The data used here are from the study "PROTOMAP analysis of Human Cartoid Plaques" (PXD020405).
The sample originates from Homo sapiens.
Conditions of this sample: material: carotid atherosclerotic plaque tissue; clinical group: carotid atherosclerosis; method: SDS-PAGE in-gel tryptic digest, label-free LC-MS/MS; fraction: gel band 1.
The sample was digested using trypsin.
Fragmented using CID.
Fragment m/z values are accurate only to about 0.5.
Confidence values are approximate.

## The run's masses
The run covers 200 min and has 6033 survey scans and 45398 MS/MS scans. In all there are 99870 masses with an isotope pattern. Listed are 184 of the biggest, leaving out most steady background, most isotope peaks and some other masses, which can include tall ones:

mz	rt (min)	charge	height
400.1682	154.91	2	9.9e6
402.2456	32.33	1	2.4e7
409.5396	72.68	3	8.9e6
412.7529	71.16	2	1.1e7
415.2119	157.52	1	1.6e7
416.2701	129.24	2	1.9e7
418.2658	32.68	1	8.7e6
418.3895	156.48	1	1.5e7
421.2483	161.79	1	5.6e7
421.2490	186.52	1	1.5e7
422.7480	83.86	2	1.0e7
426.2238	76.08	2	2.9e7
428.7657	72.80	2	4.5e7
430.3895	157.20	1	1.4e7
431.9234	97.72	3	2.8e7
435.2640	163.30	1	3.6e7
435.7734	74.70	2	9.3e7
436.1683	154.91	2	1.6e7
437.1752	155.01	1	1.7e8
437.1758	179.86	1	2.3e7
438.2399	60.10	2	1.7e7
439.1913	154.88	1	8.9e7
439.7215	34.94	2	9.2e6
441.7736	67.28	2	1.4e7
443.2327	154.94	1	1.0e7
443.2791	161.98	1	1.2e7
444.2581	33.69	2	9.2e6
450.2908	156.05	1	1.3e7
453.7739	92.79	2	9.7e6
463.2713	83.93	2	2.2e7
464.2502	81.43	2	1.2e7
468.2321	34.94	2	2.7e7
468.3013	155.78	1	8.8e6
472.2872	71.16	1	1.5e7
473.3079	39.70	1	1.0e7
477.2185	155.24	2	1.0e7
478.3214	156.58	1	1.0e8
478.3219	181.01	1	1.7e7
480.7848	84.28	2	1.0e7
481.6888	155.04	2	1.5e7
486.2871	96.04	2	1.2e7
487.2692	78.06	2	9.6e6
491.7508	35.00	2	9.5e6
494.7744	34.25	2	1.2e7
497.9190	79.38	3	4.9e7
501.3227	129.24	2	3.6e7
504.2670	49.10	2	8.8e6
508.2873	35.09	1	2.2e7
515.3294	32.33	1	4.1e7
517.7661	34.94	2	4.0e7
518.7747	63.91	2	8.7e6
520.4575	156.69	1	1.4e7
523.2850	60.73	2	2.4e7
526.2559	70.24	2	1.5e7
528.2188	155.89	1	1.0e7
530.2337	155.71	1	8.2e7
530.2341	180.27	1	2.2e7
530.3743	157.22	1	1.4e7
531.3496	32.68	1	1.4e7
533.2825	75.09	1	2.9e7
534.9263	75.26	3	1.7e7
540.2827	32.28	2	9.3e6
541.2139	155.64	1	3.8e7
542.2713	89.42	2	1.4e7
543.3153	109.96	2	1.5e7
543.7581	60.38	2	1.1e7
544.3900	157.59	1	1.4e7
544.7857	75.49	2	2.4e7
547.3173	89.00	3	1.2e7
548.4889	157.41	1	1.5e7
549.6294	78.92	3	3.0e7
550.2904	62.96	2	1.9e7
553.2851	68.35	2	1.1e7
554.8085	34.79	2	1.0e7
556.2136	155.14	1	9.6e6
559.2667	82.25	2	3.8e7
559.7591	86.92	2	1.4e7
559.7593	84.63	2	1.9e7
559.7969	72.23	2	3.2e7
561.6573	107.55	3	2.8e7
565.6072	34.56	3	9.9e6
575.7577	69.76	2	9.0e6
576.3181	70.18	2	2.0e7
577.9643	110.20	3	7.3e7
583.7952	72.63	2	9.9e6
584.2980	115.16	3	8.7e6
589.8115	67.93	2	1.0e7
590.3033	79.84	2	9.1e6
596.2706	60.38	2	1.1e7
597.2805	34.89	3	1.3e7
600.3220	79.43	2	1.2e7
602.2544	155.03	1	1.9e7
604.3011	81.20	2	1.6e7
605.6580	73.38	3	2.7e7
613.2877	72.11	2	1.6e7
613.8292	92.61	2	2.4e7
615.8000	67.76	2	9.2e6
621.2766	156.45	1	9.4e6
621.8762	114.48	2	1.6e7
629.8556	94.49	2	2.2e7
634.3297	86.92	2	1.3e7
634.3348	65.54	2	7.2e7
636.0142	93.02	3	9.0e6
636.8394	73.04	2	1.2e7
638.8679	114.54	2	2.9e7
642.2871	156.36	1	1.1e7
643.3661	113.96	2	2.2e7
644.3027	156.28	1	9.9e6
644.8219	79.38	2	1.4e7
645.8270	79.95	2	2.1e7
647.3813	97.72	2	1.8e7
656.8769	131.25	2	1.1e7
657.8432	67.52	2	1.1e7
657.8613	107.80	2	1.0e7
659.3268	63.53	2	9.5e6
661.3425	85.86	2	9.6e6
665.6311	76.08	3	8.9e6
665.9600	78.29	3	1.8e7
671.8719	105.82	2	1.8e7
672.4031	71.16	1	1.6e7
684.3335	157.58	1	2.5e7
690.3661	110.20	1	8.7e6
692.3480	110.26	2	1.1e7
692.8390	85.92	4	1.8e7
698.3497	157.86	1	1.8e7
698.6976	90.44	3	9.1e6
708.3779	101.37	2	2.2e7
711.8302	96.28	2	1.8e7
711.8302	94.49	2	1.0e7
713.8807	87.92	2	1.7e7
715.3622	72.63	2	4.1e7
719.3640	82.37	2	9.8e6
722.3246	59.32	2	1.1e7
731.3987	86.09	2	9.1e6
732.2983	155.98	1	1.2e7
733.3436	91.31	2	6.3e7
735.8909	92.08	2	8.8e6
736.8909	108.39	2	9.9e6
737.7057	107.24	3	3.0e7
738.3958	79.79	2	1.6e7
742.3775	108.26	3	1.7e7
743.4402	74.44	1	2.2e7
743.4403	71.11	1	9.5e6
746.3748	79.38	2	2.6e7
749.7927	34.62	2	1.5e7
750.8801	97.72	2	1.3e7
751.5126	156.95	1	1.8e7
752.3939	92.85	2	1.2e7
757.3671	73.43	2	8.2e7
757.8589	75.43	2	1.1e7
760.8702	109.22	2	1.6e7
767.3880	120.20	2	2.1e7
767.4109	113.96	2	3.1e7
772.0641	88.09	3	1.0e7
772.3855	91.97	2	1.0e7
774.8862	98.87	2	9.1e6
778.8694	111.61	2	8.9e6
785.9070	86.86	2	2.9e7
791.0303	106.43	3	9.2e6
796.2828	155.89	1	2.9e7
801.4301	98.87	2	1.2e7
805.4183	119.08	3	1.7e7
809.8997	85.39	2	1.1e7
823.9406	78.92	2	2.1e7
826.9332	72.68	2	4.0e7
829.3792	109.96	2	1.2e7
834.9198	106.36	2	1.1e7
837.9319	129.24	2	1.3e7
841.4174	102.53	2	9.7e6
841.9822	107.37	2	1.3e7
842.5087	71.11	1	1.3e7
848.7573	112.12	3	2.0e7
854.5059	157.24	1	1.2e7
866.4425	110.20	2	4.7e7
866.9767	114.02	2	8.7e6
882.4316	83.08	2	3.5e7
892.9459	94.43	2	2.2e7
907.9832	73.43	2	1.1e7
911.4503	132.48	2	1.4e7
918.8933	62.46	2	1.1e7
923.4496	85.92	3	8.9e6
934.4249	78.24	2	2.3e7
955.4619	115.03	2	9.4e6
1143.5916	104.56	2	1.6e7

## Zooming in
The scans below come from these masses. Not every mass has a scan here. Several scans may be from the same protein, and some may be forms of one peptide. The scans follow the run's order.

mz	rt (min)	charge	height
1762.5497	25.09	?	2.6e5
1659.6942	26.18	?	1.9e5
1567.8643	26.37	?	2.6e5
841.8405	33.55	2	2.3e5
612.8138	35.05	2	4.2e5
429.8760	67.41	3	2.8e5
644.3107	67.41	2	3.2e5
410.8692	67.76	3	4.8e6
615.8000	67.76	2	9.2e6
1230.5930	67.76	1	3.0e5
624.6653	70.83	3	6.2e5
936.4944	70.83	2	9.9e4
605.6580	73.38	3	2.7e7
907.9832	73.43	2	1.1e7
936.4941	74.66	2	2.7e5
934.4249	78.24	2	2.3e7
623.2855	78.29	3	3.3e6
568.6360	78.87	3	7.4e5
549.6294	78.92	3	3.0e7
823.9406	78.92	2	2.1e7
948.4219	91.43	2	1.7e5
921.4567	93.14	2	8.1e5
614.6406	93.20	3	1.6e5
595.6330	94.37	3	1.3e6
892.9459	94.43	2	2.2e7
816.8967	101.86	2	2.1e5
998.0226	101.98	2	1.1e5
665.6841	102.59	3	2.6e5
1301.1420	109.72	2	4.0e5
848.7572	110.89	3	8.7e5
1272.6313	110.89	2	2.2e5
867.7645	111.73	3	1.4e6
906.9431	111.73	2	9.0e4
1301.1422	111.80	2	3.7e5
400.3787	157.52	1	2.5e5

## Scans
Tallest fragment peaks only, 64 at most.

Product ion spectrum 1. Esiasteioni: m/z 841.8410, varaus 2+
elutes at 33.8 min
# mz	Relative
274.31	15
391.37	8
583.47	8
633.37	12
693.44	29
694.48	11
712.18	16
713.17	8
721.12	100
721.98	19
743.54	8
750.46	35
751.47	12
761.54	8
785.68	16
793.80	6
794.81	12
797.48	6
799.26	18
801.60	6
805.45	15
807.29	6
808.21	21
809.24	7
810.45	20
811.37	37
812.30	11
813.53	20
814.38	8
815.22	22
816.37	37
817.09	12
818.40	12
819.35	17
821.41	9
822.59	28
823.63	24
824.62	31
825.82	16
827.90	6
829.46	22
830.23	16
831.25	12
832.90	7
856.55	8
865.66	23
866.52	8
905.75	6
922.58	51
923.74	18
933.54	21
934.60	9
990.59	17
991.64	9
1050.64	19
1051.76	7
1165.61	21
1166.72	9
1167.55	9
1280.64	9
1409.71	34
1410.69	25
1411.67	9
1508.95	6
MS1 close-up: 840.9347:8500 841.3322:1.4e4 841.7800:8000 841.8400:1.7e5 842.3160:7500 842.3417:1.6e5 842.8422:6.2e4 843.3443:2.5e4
Proposed sequence: IEC(+57.02)DDKGDGSC(+57.02)D(+57.02)VR
Chance of being right: 70%
Source protein: Filamin-A (FLNA, P21333) (or a close relative), if the peptide is right
Labelled peaks: y2 274.31, y5 693.44, y6 750.46, y8 922.58, y9 1050.64, y10 1165.61, y10^2+ 583.47, y11 1280.64, y12^2+ 721.12, y13^2+ 785.68, b5 633.37, b6 761.54, b7 818.40, b8 933.54, b9 990.59, b12 1409.71, b6-18 743.54, b7-17 801.60, p-18^2+ 832.90, y5 isotope 694.48, y6 isotope 751.47, y8 isotope 923.74, b8 isotope 934.60, b9 isotope 991.64, y9 isotope 1051.76, y10 isotope 1166.72, b12 isotope 1410.69

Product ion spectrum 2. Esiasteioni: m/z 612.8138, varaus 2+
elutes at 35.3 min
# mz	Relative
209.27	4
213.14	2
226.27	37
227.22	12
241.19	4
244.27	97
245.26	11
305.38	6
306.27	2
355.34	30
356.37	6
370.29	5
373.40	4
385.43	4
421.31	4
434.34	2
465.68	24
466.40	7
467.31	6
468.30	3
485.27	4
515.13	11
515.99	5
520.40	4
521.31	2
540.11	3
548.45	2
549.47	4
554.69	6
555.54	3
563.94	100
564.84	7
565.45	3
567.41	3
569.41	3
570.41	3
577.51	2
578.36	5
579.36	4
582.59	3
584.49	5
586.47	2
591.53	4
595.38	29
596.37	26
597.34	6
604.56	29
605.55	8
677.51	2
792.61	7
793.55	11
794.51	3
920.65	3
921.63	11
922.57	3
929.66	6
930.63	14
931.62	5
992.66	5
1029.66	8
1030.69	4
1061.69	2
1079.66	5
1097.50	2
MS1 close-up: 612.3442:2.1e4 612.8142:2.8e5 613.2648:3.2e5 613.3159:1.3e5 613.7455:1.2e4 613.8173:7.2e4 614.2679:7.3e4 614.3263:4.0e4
Proposed sequence: VPVHDVTD(+57.02)ASK
Chance of being right: 30%
Other possibilities: VPVHD(+57.02)VTDASK [5%]
The peaks do not settle the modification site.
Source protein: Filamin-A (FLNA, P21333), if the peptide is right
Labelled peaks, assuming the first: y3 305.38, y5 578.36, y6 677.51, y7 792.61, y8 929.66, y8^2+ 465.68, y9^2+ 515.13, b5 548.45, b8 920.65

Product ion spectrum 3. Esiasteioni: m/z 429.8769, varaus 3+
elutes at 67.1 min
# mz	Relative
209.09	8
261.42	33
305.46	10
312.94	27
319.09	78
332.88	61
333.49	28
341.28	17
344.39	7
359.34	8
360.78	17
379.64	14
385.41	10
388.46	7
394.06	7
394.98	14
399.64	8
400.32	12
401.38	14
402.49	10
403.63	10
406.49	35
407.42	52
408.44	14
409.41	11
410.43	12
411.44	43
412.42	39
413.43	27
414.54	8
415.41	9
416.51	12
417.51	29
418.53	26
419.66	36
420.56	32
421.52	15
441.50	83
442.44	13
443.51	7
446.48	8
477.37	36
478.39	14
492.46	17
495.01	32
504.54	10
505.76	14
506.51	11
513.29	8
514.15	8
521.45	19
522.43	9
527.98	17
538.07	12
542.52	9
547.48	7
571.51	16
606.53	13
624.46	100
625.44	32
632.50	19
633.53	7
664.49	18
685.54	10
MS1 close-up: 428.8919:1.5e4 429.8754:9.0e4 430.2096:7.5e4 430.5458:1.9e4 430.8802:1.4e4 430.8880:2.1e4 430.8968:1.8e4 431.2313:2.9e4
Proposed sequence: AHVVPC(+57.02)FD(+57.02)ASK
Chance of being right: 90%
Source protein: Filamin-A (FLNA, P21333)
Labelled peaks: y3 305.46, y4 477.37, y5 624.46, y5^2+ 312.94, y7^2+ 441.50, b2 209.09, b4 407.42, b5 504.54, b6 664.49, b6^2+ 332.88, b8^2+ 492.46, b9^2+ 527.98, b10^2+ 571.51, b7^2+ or y10^3+ 406.49, b4 isotope 408.44, y4 isotope 478.39, y5 isotope 625.44

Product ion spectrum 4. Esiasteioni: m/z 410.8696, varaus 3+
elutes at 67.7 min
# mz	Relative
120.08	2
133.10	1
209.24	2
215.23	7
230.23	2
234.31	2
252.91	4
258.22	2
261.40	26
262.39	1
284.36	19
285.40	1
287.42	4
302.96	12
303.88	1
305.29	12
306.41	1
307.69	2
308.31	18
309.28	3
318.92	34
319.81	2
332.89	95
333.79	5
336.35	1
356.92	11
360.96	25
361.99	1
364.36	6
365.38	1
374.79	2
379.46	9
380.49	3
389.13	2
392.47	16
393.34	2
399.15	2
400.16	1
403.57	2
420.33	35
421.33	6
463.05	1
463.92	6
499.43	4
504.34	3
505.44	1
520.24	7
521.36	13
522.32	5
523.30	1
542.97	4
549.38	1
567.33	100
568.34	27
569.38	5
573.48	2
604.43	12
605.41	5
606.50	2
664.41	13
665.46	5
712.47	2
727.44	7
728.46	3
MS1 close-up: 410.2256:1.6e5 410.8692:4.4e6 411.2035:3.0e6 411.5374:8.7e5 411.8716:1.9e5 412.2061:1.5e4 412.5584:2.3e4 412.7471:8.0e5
Compared with scan 3, this peptide measures about 57.02 Da lighter. The peaks in common include scan 3's b5, b6, b6^2+ and y3. Moved by the same mass, divided by the ion's charge: scan 3's b8^2+ to 463.92, b9^2+ to 499.43, b10^2+ to 542.97, y4 to 420.33, y5 to 567.33.
Proposed sequence: AHVVPC(+57.02)FDASK
Chance of being right: 99%
Source protein: Filamin-A (FLNA, P21333)
Labelled peaks: y3 305.29, y4 420.33, y5 567.33, y5^2+ 284.36, y6 727.44, y6^2+ 364.36, b3 308.31, b5 504.34, b5^2+ 252.91, b6 664.41, b6^2+ 332.89, b8^2+ 463.92, b9^2+ 499.43, b10^2+ 542.97, y4 isotope 421.33, b5 isotope 505.44, y5 isotope 568.34, b6 isotope 665.46, y6 isotope 728.46

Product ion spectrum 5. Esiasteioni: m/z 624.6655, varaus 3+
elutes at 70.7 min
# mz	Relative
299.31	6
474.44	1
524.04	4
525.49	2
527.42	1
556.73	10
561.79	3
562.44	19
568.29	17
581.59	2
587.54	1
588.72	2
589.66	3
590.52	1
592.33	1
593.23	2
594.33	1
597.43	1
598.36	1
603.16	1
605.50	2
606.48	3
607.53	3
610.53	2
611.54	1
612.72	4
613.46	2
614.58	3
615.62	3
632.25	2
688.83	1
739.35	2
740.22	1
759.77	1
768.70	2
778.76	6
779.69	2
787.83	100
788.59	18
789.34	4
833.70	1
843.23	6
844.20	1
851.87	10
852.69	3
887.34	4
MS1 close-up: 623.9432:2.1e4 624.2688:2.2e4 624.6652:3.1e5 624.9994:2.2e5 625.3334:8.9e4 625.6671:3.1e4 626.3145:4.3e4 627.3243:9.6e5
Proposed sequence: VAQPTITDNKD(+57.02)GTVTVR
Chance of being right: 50%
Other possibilities: VAQPTITD(+57.02)NKDGTVTVR [20%]
The peaks do not settle the modification site.
Source protein: Filamin-A (FLNA, P21333), if the peptide is right
Labelled peaks, assuming the first: y9^2+ 524.04, y14^2+ 787.83, y15^2+ 851.87, y15^3+ 568.29, y16^2+ 887.34, b3 299.31, b6 610.53, y6-18 614.58, y15-18^3+ or y15-17^3+ 562.44, b6 isotope 611.54

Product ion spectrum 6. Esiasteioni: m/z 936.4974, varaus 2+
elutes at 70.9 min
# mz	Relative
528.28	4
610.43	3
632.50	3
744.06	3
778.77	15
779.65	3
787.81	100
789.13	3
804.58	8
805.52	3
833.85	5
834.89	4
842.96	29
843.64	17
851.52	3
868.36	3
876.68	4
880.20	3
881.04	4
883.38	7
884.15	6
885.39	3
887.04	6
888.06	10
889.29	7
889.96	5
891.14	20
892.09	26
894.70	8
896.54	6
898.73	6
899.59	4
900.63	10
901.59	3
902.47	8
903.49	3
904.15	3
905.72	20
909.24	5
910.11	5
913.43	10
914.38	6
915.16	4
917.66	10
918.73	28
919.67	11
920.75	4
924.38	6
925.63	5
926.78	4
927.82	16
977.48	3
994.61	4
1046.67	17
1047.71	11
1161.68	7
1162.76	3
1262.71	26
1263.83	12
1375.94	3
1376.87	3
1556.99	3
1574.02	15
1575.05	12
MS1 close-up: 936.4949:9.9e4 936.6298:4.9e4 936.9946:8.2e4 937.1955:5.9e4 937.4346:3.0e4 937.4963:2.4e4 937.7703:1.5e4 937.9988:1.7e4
Proposed sequence: VAQPTITDNKD(+57.02)GTVTVR
Chance of being right: 65%
Source protein: Filamin-A (FLNA, P21333), if the peptide is right
Labelled peaks: y6 632.50, y7 804.58, y9 1046.67, y10 1161.68, y11 1262.71, y12 1375.94, y14 1574.02, y14^2+ 787.81, y15^2+ 851.52, y16^2+ 887.04, b6 610.43, p-18^2+ 927.82, y7 isotope 805.52, y9 isotope 1047.71, y10 isotope 1162.76, y11 isotope 1263.83, y12 isotope 1376.87, y14 isotope 1575.05

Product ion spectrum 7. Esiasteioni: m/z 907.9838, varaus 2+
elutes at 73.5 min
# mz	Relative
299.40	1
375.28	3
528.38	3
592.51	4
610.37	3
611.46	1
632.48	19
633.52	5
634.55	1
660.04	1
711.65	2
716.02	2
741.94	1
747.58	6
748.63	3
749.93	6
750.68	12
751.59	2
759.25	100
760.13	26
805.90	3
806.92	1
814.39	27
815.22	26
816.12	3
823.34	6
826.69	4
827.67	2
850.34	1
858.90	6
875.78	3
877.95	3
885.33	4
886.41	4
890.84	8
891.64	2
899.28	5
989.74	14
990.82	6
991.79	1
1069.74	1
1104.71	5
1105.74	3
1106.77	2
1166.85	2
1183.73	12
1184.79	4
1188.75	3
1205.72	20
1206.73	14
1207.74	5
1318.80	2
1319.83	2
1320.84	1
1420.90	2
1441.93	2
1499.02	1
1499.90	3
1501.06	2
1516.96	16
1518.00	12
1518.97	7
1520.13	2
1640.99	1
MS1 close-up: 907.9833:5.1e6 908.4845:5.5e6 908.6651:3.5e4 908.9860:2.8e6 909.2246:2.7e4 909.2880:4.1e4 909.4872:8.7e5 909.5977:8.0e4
Proposed sequence: VAQPTITDNKDGTVTVR
Chance of being right: 99%
Source protein: Filamin-A (FLNA, P21333)
Labelled peaks: y3 375.28, y6 632.48, y7 747.58, y9 989.74, y10 1104.71, y11 1205.72, y12 1318.80, y14 1516.96, y14^2+ 759.25, b6 610.37, b8 826.69, b11 1183.73, b16 1640.99, y11-17 1188.75, y14-17 1499.90, b6-18 592.51, p-18^2+ 899.28, b6 isotope 611.46, y6 isotope 633.52, y7 isotope 748.63, b8 isotope 827.67, y9 isotope 990.82, y10 isotope 1105.74, b11 isotope 1184.79, y11 isotope 1206.73, y12 isotope 1319.83, y14-17 isotope 1501.06, y14 isotope 1518.00

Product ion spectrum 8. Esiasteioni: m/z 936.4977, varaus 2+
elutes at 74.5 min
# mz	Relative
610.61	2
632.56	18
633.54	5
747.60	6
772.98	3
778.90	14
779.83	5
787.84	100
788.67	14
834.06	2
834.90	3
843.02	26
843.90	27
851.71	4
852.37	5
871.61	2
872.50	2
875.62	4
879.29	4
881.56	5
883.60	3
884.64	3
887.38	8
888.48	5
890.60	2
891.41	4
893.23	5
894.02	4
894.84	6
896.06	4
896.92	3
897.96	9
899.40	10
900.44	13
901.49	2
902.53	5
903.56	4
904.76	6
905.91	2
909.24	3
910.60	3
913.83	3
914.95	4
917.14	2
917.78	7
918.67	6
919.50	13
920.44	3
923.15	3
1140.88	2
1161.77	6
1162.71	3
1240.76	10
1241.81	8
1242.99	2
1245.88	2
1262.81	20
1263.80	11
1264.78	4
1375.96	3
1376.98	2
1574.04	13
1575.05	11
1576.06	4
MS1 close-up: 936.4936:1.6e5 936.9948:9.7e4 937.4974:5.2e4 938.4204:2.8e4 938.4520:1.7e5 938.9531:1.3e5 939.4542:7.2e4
Relative to scan 7, this peptide measures about 57.03 Da heavier. Shared peaks include that scan's b6, y6 and y7. Shifted by that mass: that scan's b8 to 883.60, b11 to 1240.76, y10 to 1161.77, y11 to 1262.81, y12 to 1375.96.
Proposed sequence: VAQPTITD(+57.02)NKDGTVTVR
Chance of being right: 70%
Source protein: Filamin-A (FLNA, P21333), if the peptide is right
Labelled peaks: y6 632.56, y7 747.60, y8 875.62, y10 1161.77, y11 1262.81, y12 1375.96, y14 1574.04, y14^2+ 787.84, y15^2+ 851.71, b6 610.61, b8 883.60, b11 1240.76, y6 isotope 633.54, y10 isotope 1162.71, b11 isotope 1241.81, y11 isotope 1263.80, y12 isotope 1376.98, y14 isotope 1575.05

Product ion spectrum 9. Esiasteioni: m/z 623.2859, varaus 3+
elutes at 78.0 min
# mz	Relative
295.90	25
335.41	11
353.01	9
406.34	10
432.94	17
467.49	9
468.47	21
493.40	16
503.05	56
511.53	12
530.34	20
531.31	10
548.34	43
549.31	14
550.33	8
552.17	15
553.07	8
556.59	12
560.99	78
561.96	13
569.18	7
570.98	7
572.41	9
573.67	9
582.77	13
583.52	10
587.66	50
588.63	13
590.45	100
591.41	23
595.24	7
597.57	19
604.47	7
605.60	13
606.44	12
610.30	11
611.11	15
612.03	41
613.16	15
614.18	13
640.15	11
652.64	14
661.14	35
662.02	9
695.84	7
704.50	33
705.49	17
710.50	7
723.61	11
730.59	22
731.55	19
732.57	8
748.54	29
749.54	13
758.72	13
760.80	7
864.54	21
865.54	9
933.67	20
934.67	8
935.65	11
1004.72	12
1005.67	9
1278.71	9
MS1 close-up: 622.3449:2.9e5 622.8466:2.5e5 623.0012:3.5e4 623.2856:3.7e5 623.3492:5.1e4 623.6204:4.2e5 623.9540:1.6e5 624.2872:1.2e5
Proposed sequence: SPYTVTVGQAC(+57.02)NPSAC(+57.02)R
Chance of being right: 99%
Source protein: Filamin-A (FLNA, P21333)
Labelled peaks: y2 335.41, y3 406.34, y4 493.40, y5 590.45, y5^2+ 295.90, y6 704.50, y6^2+ 353.01, y7 864.54, y7^2+ 432.94, y8 935.65, y8^2+ 468.47, y10^2+ 560.99, y11^2+ 610.30, y12^2+ 661.14, y13^2+ 710.50, y14^2+ 760.80, b5 548.34, b7 748.54, b9 933.67, b9^2+ 467.49, b10 1004.72, b10^2+ 503.05, b12 1278.71, b12^2+ 640.15, y5-18 572.41, b5-18 530.34, b7-18 730.59, b15-18^2+ 758.72, b5 isotope 549.31, y5 isotope 591.41, y6 isotope 705.49, b7 isotope 749.54, y7 isotope 865.54, b9 isotope 934.67, b10 isotope 1005.67

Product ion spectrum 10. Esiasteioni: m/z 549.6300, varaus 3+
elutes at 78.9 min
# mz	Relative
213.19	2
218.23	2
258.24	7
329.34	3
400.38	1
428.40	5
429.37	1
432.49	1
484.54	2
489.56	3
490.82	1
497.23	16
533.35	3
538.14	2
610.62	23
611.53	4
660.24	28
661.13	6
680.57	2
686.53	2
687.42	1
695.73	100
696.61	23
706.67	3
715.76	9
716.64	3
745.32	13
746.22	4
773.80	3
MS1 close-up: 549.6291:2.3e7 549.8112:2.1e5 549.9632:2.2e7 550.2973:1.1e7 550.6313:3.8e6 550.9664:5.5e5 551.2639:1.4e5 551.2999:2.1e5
Proposed sequence: TGVAVNKPAEFTVDAK
Chance of being right: 99%
Source protein: Filamin-A (FLNA, P21333)
Labelled peaks: y2 218.23, y5 533.35, y6 680.57, y9^2+ 489.56, y11^2+ 610.62, y12^2+ 660.24, y13^2+ 695.73, y14^2+ 745.32, y14^3+ 497.23, y15^2+ 773.80, b3 258.24, b4 329.34, b5 428.40, b14^2+ 715.76, y13-18^2+ 686.53, b5 isotope 429.37

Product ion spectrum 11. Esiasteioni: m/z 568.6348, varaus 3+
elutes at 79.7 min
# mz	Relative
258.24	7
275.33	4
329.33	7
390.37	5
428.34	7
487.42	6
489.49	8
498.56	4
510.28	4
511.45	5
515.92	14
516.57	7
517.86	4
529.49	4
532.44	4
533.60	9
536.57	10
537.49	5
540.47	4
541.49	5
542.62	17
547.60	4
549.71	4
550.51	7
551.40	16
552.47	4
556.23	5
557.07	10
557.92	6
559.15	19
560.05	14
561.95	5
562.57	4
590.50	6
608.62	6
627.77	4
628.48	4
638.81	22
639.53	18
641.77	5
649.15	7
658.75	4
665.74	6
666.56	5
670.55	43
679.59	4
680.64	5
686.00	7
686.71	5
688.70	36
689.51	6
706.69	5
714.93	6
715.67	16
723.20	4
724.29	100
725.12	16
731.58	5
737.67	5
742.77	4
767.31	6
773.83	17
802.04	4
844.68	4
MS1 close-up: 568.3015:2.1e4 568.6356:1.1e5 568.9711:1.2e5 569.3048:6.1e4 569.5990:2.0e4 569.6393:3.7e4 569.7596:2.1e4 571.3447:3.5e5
Compared with scan 10, the neutral mass is about 57.01 Da heavier. Recurring here: scan 10's b3, b4 and b5. Shifted by that mass, divided by the ion's charge: that scan's y5 to 590.50, y9^2+ to 517.86, y11^2+ to 638.81, y12^2+ to 688.70, y13^2+ to 724.29.
Proposed sequence: TGVAVNKPAEFTVD(+57.02)AK
Chance of being right: 60%
Source protein: Filamin-A (FLNA, P21333), if the peptide is right
Labelled peaks: y3 390.37, y4 489.49, y5 590.50, y9^2+ 517.86, y11^2+ 638.81, y12^2+ 688.70, y13^2+ 724.29, y14^2+ 773.83, y15^2+ 802.04, b3 258.24, b4 329.33, b5 428.34, b7 670.55

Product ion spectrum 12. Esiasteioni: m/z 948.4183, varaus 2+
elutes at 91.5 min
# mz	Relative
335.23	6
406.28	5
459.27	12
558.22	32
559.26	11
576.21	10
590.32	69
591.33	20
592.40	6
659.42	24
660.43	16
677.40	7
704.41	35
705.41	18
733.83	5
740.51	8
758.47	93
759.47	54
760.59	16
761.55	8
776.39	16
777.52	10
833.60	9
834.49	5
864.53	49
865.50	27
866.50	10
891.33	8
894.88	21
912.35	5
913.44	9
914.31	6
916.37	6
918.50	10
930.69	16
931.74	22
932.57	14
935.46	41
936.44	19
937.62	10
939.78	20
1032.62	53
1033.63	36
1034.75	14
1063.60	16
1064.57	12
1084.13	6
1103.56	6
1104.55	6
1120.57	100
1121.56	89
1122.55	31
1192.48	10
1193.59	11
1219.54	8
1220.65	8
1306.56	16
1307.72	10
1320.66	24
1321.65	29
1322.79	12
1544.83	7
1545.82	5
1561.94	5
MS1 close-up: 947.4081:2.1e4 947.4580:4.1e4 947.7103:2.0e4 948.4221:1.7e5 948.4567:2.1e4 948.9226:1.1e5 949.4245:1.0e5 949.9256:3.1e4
Compared with scan 9, the neutral mass is about 27.99 Da heavier. Recurring here: scan 9's y2, y3, y5, y6, y7 and y8. Moved by the same mass: scan 9's b5 to 576.21, b7 to 776.39, b10 to 1032.62, b12 to 1306.56.
Proposed sequence: (+27.99)-SPYTVTVGQAC(+57.02)NPSAC(+57.02)R
Chance of being right: 85%
Source protein: Filamin-A (FLNA, P21333)
Labelled peaks: y2 335.23, y3 406.28, y5 590.32, y6 704.41, y7 864.53, y8 935.46, y9 1063.60, y10 1120.57, y11 1219.54, y12 1320.66, b5 576.21, b6 677.40, b7 776.39, b10 1032.62, b11 1192.48, b12 1306.56, b15 1561.94, y8-17 918.50, y10-17 1103.56, b4-18 459.27, b6-18 659.42, b7-18 758.47, b15-17 1544.83, b8 or y15-18^2+ 833.60, p-18^2+ 939.78, y5 isotope 591.33, y6 isotope 705.41, b7-18 isotope 759.47, b7 isotope 777.52, y7 isotope 865.50, y8 isotope 936.44, b10 isotope 1033.63, y9 isotope 1064.57, y10 isotope 1121.56, y11 isotope 1220.65, b12 isotope 1307.72, b15-17 isotope 1545.82

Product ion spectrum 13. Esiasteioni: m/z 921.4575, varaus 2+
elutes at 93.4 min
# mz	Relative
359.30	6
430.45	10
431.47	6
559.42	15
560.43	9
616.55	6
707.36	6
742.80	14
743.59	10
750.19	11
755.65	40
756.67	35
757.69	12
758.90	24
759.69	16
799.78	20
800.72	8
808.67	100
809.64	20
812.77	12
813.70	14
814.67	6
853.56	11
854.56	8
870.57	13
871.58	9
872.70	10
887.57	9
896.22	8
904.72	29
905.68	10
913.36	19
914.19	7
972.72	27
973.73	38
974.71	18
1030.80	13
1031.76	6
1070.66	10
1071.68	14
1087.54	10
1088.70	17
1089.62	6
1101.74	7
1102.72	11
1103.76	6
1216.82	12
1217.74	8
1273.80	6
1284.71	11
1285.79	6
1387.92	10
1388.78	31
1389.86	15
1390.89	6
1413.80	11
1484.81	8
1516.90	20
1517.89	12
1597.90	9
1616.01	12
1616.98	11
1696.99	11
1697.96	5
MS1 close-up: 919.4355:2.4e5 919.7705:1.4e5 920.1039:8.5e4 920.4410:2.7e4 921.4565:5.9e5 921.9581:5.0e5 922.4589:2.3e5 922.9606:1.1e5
Proposed sequence: VQVQD(+57.02)NEGC(+57.02)PVEALVK
Chance of being right: 55%
Other possibilities: VQVQDNE(+57.02)GC(+57.02)PVEALVK [15%]
The peaks do not settle the modification site.
Source protein: Filamin-A (FLNA, P21333), if the peptide is right
Labelled peaks, assuming the first: y3 359.30, y4 430.45, y5 559.42, y7 755.65, y9 972.72, y10 1101.74, y12 1387.92, b7 870.57, b9 1087.54, y14-17 1597.90, b7-17 853.56, b9-17 1070.66, b7-17 isotope 854.56, b7 isotope 871.58

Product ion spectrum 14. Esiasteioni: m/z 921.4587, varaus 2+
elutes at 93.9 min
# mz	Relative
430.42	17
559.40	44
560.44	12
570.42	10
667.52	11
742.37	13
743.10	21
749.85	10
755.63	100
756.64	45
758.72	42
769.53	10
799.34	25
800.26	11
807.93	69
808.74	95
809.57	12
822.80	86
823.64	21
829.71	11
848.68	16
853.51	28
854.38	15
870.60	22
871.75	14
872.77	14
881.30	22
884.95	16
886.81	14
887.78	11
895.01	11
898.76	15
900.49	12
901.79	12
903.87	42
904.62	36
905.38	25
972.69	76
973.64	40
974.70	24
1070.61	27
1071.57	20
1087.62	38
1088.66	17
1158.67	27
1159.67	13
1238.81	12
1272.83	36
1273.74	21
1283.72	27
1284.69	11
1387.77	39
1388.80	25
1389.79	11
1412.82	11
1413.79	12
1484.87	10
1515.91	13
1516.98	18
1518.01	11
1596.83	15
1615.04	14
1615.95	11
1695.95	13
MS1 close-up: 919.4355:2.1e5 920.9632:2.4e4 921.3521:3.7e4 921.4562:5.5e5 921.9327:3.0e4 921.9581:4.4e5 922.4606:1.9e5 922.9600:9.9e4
Proposed sequence: VQVQDNE(+57.02)GC(+57.02)PVEALVK
Chance of being right: 90%
Source protein: Filamin-A (FLNA, P21333)
Labelled peaks: y4 430.42, y5 559.40, y7 755.63, y9 972.69, y10 1158.67, y11 1272.83, y12 1387.77, y13 1515.91, y13^2+ 758.72, y14 1615.04, y14^2+ 807.93, b5 570.42, b7 870.60, b9 1087.62, b11 1283.72, b12 1412.82, b14 1596.83, b15 1695.95, b6-17 667.52, b7-17 853.51, b9-17 1070.61, y5 isotope 560.44, y7 isotope 756.64, b7-17 isotope 854.38, b7 isotope 871.75, y9 isotope 973.64, b9-17 isotope 1071.57, b9 isotope 1088.66, y10 isotope 1159.67, y11 isotope 1273.74, b11 isotope 1284.69, y12 isotope 1388.80, b12 isotope 1413.79, y14 isotope 1615.95

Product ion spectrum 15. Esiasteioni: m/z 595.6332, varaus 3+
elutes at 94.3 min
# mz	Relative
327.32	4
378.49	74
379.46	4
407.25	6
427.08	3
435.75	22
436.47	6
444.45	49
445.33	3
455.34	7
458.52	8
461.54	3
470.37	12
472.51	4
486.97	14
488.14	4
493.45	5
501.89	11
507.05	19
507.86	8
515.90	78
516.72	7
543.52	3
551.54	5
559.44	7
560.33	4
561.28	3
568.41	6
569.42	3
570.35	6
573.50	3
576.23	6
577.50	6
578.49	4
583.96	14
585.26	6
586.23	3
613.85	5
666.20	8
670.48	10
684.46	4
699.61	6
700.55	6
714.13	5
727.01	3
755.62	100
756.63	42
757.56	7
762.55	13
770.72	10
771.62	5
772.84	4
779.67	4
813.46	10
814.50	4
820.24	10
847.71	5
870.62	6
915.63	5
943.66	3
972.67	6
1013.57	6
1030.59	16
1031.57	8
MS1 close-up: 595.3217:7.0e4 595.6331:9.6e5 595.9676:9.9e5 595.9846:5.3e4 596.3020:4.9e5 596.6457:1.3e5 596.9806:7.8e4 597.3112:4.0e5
Relative to scan 14, this peptide measures about 57.03 Da lighter. Recurring here: scan 14's b5, y5, y7 and y9. Moved by the same mass: that scan's b7 to 813.46, b9 to 1030.59.
Proposed sequence: VQVQDNEGC(+57.02)PVEALVK
Chance of being right: 99%
Source protein: Filamin-A (FLNA, P21333)
Labelled peaks: y5 559.44, y7 755.62, y7^2+ 378.49, y8 915.63, y8^2+ 458.52, y9 972.67, y9^2+ 486.97, y10^2+ 551.54, y12^2+ 666.20, b3 327.32, b4 455.34, b5 570.35, b6 684.46, b7 813.46, b8 870.62, b8^2+ 435.75, b9 1030.59, b9^2+ 515.90, b11^2+ 613.85, b15^2+ 820.24, b9-18^2+ 507.05, b14^2+ or y14-18^2+ 770.72, y7 isotope 756.63, b7 isotope 814.50, b9 isotope 1031.57

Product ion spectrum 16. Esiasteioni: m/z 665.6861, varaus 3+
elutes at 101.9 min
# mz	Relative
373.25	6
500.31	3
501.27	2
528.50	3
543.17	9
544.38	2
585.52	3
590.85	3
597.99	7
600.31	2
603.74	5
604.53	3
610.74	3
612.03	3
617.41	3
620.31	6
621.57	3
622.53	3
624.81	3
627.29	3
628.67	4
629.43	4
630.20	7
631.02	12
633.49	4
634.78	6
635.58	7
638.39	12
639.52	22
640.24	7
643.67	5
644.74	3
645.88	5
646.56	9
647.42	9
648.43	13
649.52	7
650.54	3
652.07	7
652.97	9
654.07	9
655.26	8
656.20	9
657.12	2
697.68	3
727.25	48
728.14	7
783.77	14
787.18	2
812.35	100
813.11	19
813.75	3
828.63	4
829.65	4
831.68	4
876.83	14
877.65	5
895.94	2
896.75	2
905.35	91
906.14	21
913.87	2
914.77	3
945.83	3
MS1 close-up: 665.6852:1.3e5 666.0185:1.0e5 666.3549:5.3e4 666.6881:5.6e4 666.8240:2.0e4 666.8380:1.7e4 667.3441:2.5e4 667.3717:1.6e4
Proposed sequence: DAGEGLLAVQITD(+57.02)PEGKPK
Chance of being right: 60%
Other possibilities: DAGEGLLAVQITDPE(+57.02)GKPK [10%]
The peaks do not settle the modification site.
Source protein: Filamin-A (FLNA, P21333), if the peptide is right
Labelled peaks, assuming the first: y17^2+ 905.35, b6 543.17, b7 656.20, b8 727.25, y6-17 or b7-18 638.39, b15^2+ or y14^2+ 783.77, b16^2+ or y15^2+ 812.35, b17^2+ or y16^2+ 876.83, b7 isotope 657.12, b8 isotope 728.14

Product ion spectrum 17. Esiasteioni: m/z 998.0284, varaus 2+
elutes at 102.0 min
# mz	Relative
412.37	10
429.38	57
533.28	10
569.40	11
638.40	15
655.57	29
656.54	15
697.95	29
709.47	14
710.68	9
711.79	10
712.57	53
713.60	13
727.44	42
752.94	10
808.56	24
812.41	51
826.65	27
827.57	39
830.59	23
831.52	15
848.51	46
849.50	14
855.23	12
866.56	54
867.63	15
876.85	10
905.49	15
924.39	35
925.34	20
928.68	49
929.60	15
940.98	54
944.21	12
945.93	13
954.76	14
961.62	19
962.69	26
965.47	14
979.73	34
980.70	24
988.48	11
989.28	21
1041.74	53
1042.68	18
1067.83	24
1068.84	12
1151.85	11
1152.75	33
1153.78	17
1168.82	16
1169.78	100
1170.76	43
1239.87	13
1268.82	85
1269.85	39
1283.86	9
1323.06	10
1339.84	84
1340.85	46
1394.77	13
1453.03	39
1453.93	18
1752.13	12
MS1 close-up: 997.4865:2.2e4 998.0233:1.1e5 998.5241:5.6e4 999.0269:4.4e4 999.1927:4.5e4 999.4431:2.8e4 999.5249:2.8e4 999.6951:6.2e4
Proposed sequence: DAGEGLLAVQITD(+57.02)PEGKPK
Chance of being right: 40%
Other possibilities: DAGEGLLAVQITDPE(+57.02)GKPK [30%]
The peaks do not settle the modification site.
Source protein: Filamin-A (FLNA, P21333), if the peptide is right
Labelled peaks, assuming the first: y4 429.38, y6 655.57, y7 827.57, y8 928.68, y9 1041.74, y10 1169.78, y11 1268.82, y12 1339.84, y13 1453.03, y15^2+ 812.41, y16 1752.13, y18^2+ 940.98, b8 727.44, b9 826.65, b10 954.76, b11 1067.83, b12 1168.82, y10-17 1152.75, b7-18 638.40, b8-18 709.47, b9-18 808.56, y4-17 or b5-18 412.37, y16^2+ or b17^2+ 876.85, b12-17 or y10-18 1151.85, p-18^2+ 989.28, y8 isotope 929.60, y9 isotope 1042.68, b11 isotope 1068.84, y10-17 isotope 1153.78, y10 isotope 1170.76, y11 isotope 1269.85, y13 isotope 1453.93

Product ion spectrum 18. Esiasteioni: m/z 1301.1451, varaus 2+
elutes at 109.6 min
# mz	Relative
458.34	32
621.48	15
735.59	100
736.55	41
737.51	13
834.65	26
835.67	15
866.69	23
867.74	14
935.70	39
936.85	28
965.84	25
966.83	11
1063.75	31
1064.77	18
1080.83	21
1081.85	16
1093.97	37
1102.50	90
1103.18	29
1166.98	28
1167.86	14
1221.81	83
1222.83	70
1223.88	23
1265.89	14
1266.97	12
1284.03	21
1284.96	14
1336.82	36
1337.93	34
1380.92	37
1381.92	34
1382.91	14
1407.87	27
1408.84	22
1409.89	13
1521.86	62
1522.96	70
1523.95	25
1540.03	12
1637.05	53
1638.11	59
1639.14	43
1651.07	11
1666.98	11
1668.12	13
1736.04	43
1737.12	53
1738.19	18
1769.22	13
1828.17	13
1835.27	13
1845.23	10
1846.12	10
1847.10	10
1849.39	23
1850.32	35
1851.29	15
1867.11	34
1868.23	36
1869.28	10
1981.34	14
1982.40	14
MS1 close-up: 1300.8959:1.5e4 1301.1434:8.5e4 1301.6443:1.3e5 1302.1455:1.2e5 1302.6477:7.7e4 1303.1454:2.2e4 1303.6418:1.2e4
Proposed sequence: GLVEPVD(+57.02)VVDNADGTQTVNYVPSR
Chance of being right: 55%
Other possibilities: GLVE(+57.02)PVDVVDNADGTQTVNYVPSR [15%]
The peaks do not settle the modification site.
Source protein: Filamin-A (FLNA, P21333), if the peptide is right
Labelled peaks, assuming the first: y4 458.34, y5 621.48, y6 735.59, y7 834.65, y8 935.70, y9 1063.75, y11 1221.81, y12 1336.82, y13 1407.87, y14 1521.86, y15 1637.05, y16 1736.04, y17 1835.27, y20^2+ 1102.50, y21^2+ 1166.98, b8 866.69, b9 965.84, b10 1080.83, b12 1265.89, b13 1380.92, b16 1666.98, b18 1867.11, y6 isotope 736.55, y7 isotope 835.67, b8 isotope 867.74, y8 isotope 936.85, b9 isotope 966.83, y9 isotope 1064.77, b10 isotope 1081.85, y11 isotope 1222.83, b12 isotope 1266.97, y12 isotope 1337.93, b13 isotope 1381.92, y13 isotope 1408.84, y14 isotope 1522.96, y15 isotope 1638.11, b16 isotope 1668.12, y16 isotope 1737.12, b18 isotope 1868.23

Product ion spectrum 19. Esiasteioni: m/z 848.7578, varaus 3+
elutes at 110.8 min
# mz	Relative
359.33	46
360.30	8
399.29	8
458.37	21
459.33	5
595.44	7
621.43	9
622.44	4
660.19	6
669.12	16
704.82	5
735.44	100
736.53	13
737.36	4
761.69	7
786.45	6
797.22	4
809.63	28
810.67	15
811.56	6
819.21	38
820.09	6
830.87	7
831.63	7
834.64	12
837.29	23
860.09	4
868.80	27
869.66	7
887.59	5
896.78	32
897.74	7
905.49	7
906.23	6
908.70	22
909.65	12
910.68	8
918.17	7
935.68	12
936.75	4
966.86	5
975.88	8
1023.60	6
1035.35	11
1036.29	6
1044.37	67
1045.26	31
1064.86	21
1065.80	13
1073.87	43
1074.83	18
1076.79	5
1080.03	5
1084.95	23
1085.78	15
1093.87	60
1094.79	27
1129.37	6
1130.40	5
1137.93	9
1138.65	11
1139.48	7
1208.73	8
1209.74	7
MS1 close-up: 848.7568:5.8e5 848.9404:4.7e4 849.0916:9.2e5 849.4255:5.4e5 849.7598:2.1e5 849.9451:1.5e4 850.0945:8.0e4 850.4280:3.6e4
Proposed sequence: GLVEPVDVVDNADGTQTVNYVPSR
Chance of being right: 99%
Source protein: Filamin-A (FLNA, P21333)
Labelled peaks: y3 359.33, y4 458.37, y5 621.43, y6 735.44, y7 834.64, y8 935.68, y12^2+ 669.12, y14^2+ 761.69, y15^2+ 819.21, y16^2+ 868.80, y17^2+ 918.17, y18^2+ 975.88, y20^2+ 1073.87, b4 399.29, b6 595.44, b8 809.63, b9 908.70, b10 1023.60, b12 1208.73, b20^2+ 1044.37, b21^2+ 1093.87, y20-18^2+ 1064.86, b18-18^2+ 896.78, b20-18^2+ 1035.35, b21-18^2+ 1084.95, y3 isotope 360.30, y4 isotope 459.33, y5 isotope 622.44, y6 isotope 736.53, b8 isotope 810.67, b9 isotope 909.65, y8 isotope 936.75, b12 isotope 1209.74

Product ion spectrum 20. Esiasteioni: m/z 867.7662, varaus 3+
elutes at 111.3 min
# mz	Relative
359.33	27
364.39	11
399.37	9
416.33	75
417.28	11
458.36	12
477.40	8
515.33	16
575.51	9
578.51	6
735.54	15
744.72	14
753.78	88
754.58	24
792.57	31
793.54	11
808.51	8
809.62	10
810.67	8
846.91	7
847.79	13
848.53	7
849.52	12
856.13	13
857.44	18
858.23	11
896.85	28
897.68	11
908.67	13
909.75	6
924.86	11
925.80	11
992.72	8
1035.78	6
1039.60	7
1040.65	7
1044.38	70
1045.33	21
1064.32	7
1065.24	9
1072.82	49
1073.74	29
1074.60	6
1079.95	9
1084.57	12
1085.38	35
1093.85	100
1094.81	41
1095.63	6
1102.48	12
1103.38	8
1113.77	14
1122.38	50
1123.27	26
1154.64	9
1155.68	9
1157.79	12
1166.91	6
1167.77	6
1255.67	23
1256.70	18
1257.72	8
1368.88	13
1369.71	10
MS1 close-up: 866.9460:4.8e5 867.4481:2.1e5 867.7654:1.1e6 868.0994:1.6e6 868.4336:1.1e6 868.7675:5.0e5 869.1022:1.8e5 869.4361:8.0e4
Proposed sequence: no peptide assigned

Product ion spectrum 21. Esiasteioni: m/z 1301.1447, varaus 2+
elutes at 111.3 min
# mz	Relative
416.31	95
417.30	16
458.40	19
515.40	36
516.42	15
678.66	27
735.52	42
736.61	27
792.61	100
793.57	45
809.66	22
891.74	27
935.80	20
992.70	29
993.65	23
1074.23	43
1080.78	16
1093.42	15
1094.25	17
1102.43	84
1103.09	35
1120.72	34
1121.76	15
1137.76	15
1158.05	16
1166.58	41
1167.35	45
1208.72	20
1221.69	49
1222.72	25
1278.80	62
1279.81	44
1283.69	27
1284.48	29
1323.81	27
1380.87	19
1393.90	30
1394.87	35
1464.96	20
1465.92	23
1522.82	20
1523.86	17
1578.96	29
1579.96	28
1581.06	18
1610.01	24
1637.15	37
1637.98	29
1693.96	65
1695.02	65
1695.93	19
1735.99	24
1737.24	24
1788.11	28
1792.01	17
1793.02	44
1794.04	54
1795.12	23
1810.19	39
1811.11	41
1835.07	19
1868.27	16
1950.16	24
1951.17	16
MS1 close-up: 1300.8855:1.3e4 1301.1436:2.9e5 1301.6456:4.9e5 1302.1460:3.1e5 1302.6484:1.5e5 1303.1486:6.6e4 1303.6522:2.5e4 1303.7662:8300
Proposed sequence: no peptide assigned

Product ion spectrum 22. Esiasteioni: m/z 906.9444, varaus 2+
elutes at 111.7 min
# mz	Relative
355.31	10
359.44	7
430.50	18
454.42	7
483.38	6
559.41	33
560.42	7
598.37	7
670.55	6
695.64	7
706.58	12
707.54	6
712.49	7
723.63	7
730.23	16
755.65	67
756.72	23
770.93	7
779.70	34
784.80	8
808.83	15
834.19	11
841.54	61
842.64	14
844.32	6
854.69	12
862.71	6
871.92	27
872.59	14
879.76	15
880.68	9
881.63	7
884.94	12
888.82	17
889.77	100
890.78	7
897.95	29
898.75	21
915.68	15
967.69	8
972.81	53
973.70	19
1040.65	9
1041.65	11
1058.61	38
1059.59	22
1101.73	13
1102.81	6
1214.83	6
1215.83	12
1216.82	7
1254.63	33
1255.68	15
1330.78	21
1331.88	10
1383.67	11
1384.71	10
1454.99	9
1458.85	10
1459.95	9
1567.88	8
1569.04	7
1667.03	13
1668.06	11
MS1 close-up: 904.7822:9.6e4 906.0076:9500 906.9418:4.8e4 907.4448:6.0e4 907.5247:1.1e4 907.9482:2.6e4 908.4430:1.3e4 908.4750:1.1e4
Against scan 15, the neutral mass is about 28.00 Da heavier. Shared peaks include scan 15's y5, y7, y8 and y9. Shifted by that mass: that scan's b3 to 355.31, b4 to 483.38, b5 to 598.37, b6 to 712.49, b7 to 841.54.
Proposed sequence: (+27.99)-VQVQDNEGC(+57.02)PVEALVK
Chance of being right: 90%
Source protein: Filamin-A (FLNA, P21333)
Labelled peaks: y3 359.44, y4 430.50, y5 559.41, y7 755.65, y8 915.68, y9 972.81, y10 1101.73, y11 1215.83, y12 1330.78, y13 1458.85, y13^2+ 730.23, y14^2+ 779.70, b3 355.31, b4 483.38, b5 598.37, b6 712.49, b7 841.54, b9 1058.61, b11 1254.63, b12 1383.67, b13 1454.99, b14 1567.88, b15 1667.03, b6-17 695.64, b9-18 1040.65, b9-17 1041.65, p-18^2+ 897.95, y5 isotope 560.42, y7 isotope 756.72, b7 isotope 842.64, y9 isotope 973.70, b9 isotope 1059.59, y10 isotope 1102.81, y11 isotope 1216.82, b11 isotope 1255.68, y12 isotope 1331.88, b12 isotope 1384.71, y13 isotope 1459.95, b14 isotope 1569.04, b15 isotope 1668.06

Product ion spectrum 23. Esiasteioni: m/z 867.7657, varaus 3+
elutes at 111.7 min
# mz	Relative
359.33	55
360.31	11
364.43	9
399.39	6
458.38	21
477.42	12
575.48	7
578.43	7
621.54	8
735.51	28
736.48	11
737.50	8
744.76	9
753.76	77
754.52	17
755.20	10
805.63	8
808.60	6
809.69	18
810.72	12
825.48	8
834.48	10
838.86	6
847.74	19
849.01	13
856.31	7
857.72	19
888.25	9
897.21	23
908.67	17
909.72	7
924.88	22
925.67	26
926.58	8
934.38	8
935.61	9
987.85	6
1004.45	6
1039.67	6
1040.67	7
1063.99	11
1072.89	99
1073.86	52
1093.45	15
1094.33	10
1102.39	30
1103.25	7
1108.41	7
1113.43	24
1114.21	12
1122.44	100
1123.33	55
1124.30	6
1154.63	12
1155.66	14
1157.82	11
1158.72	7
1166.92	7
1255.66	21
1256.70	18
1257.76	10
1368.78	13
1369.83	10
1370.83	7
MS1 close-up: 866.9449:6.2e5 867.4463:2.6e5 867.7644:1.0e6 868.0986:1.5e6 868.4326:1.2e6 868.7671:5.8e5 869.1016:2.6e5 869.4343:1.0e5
Proposed sequence: GLVEPVDVVDNAD(+57.02)GTQTVNYVPSR
Chance of being right: 35%
Other possibilities: GLVEPVDVVD(+57.02)NADGTQTVNYVPSR [35%]
The peaks do not settle the modification site.
Source protein: Filamin-A (FLNA, P21333), if the peptide is right
Labelled peaks, assuming the first: y3 359.33, y4 458.38, y5 621.54, y6 735.51, y7 834.48, y8 935.61, y15^2+ 847.74, y16^2+ 897.21, y20^2+ 1102.39, y21^2+ 1166.92, b4 399.39, b8 809.69, b9 908.67, b20^2+ 1072.89, b21^2+ 1122.44, y16-18^2+ 888.25, y21-18^2+ 1157.82, y3 isotope 360.31, y6 isotope 736.48, b9 isotope 909.72

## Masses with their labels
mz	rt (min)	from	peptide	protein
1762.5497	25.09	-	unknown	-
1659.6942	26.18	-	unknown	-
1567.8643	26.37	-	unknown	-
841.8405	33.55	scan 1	IEC(+57.02)DDKGDGSC(+57.02)D(+57.02)VR (uncertain)	FLNA (or a close relative), if the peptide is right
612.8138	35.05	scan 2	VPVHDVTD(+57.02)ASK (only a guess)	FLNA, if the peptide is right
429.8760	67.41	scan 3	AHVVPC(+57.02)FD(+57.02)ASK	FLNA
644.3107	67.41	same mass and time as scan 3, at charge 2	AHVVPC(+57.02)FD(+57.02)ASK	FLNA
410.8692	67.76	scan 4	AHVVPC(+57.02)FDASK	FLNA
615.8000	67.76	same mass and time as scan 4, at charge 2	AHVVPC(+57.02)FDASK	FLNA
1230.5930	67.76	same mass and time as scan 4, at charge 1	AHVVPC(+57.02)FDASK	FLNA
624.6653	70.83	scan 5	VAQPTITDNKD(+57.02)GTVTVR (only a guess)	FLNA, if the peptide is right
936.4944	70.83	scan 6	VAQPTITDNKD(+57.02)GTVTVR (uncertain)	FLNA, if the peptide is right
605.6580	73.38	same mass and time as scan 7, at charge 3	VAQPTITDNKDGTVTVR	FLNA
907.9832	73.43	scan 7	VAQPTITDNKDGTVTVR	FLNA
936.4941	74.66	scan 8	VAQPTITD(+57.02)NKDGTVTVR (uncertain)	FLNA, if the peptide is right
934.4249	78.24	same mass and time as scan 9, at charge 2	SPYTVTVGQAC(+57.02)NPSAC(+57.02)R	FLNA
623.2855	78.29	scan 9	SPYTVTVGQAC(+57.02)NPSAC(+57.02)R	FLNA
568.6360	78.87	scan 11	TGVAVNKPAEFTVD(+57.02)AK (uncertain)	FLNA, if the peptide is right
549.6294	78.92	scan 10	TGVAVNKPAEFTVDAK	FLNA
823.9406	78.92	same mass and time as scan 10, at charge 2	TGVAVNKPAEFTVDAK	FLNA
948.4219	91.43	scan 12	(+27.99)-SPYTVTVGQAC(+57.02)NPSAC(+57.02)R	FLNA
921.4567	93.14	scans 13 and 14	VQVQDNE(+57.02)GC(+57.02)PVEALVK	FLNA
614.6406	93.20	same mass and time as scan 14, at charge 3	VQVQDNE(+57.02)GC(+57.02)PVEALVK	FLNA
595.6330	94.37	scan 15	VQVQDNEGC(+57.02)PVEALVK	FLNA
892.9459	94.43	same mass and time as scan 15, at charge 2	VQVQDNEGC(+57.02)PVEALVK	FLNA
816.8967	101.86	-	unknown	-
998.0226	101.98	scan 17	DAGEGLLAVQITD(+57.02)PEGKPK (only a guess)	FLNA, if the peptide is right
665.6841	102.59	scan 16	DAGEGLLAVQITD(+57.02)PEGKPK (uncertain)	FLNA, if the peptide is right
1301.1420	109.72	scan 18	GLVEPVD(+57.02)VVDNADGTQTVNYVPSR (uncertain)	FLNA, if the peptide is right
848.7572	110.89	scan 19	GLVEPVDVVDNADGTQTVNYVPSR	FLNA
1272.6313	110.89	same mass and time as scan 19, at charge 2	GLVEPVDVVDNADGTQTVNYVPSR	FLNA
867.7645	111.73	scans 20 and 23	GLVEPVDVVDNAD(+57.02)GTQTVNYVPSR (only a guess)	FLNA, if the peptide is right
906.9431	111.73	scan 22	(+27.99)-VQVQDNEGC(+57.02)PVEALVK	FLNA
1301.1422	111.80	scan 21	unknown	-
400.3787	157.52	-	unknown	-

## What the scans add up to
- Scans 3, 4, 7, 9, 10, 12, 14, 15, 19 and 22: 6 peptides of Filamin-A (FLNA, P21333). These scans cover residues 468-484, 685-700, 709-724, 1152-1162, 1492-1515 and 1815-1831 of its 2647 residues. Scans 1, 2, 5, 6, 8, 11, 13, 16, 17, 18 and 23 may belong here too.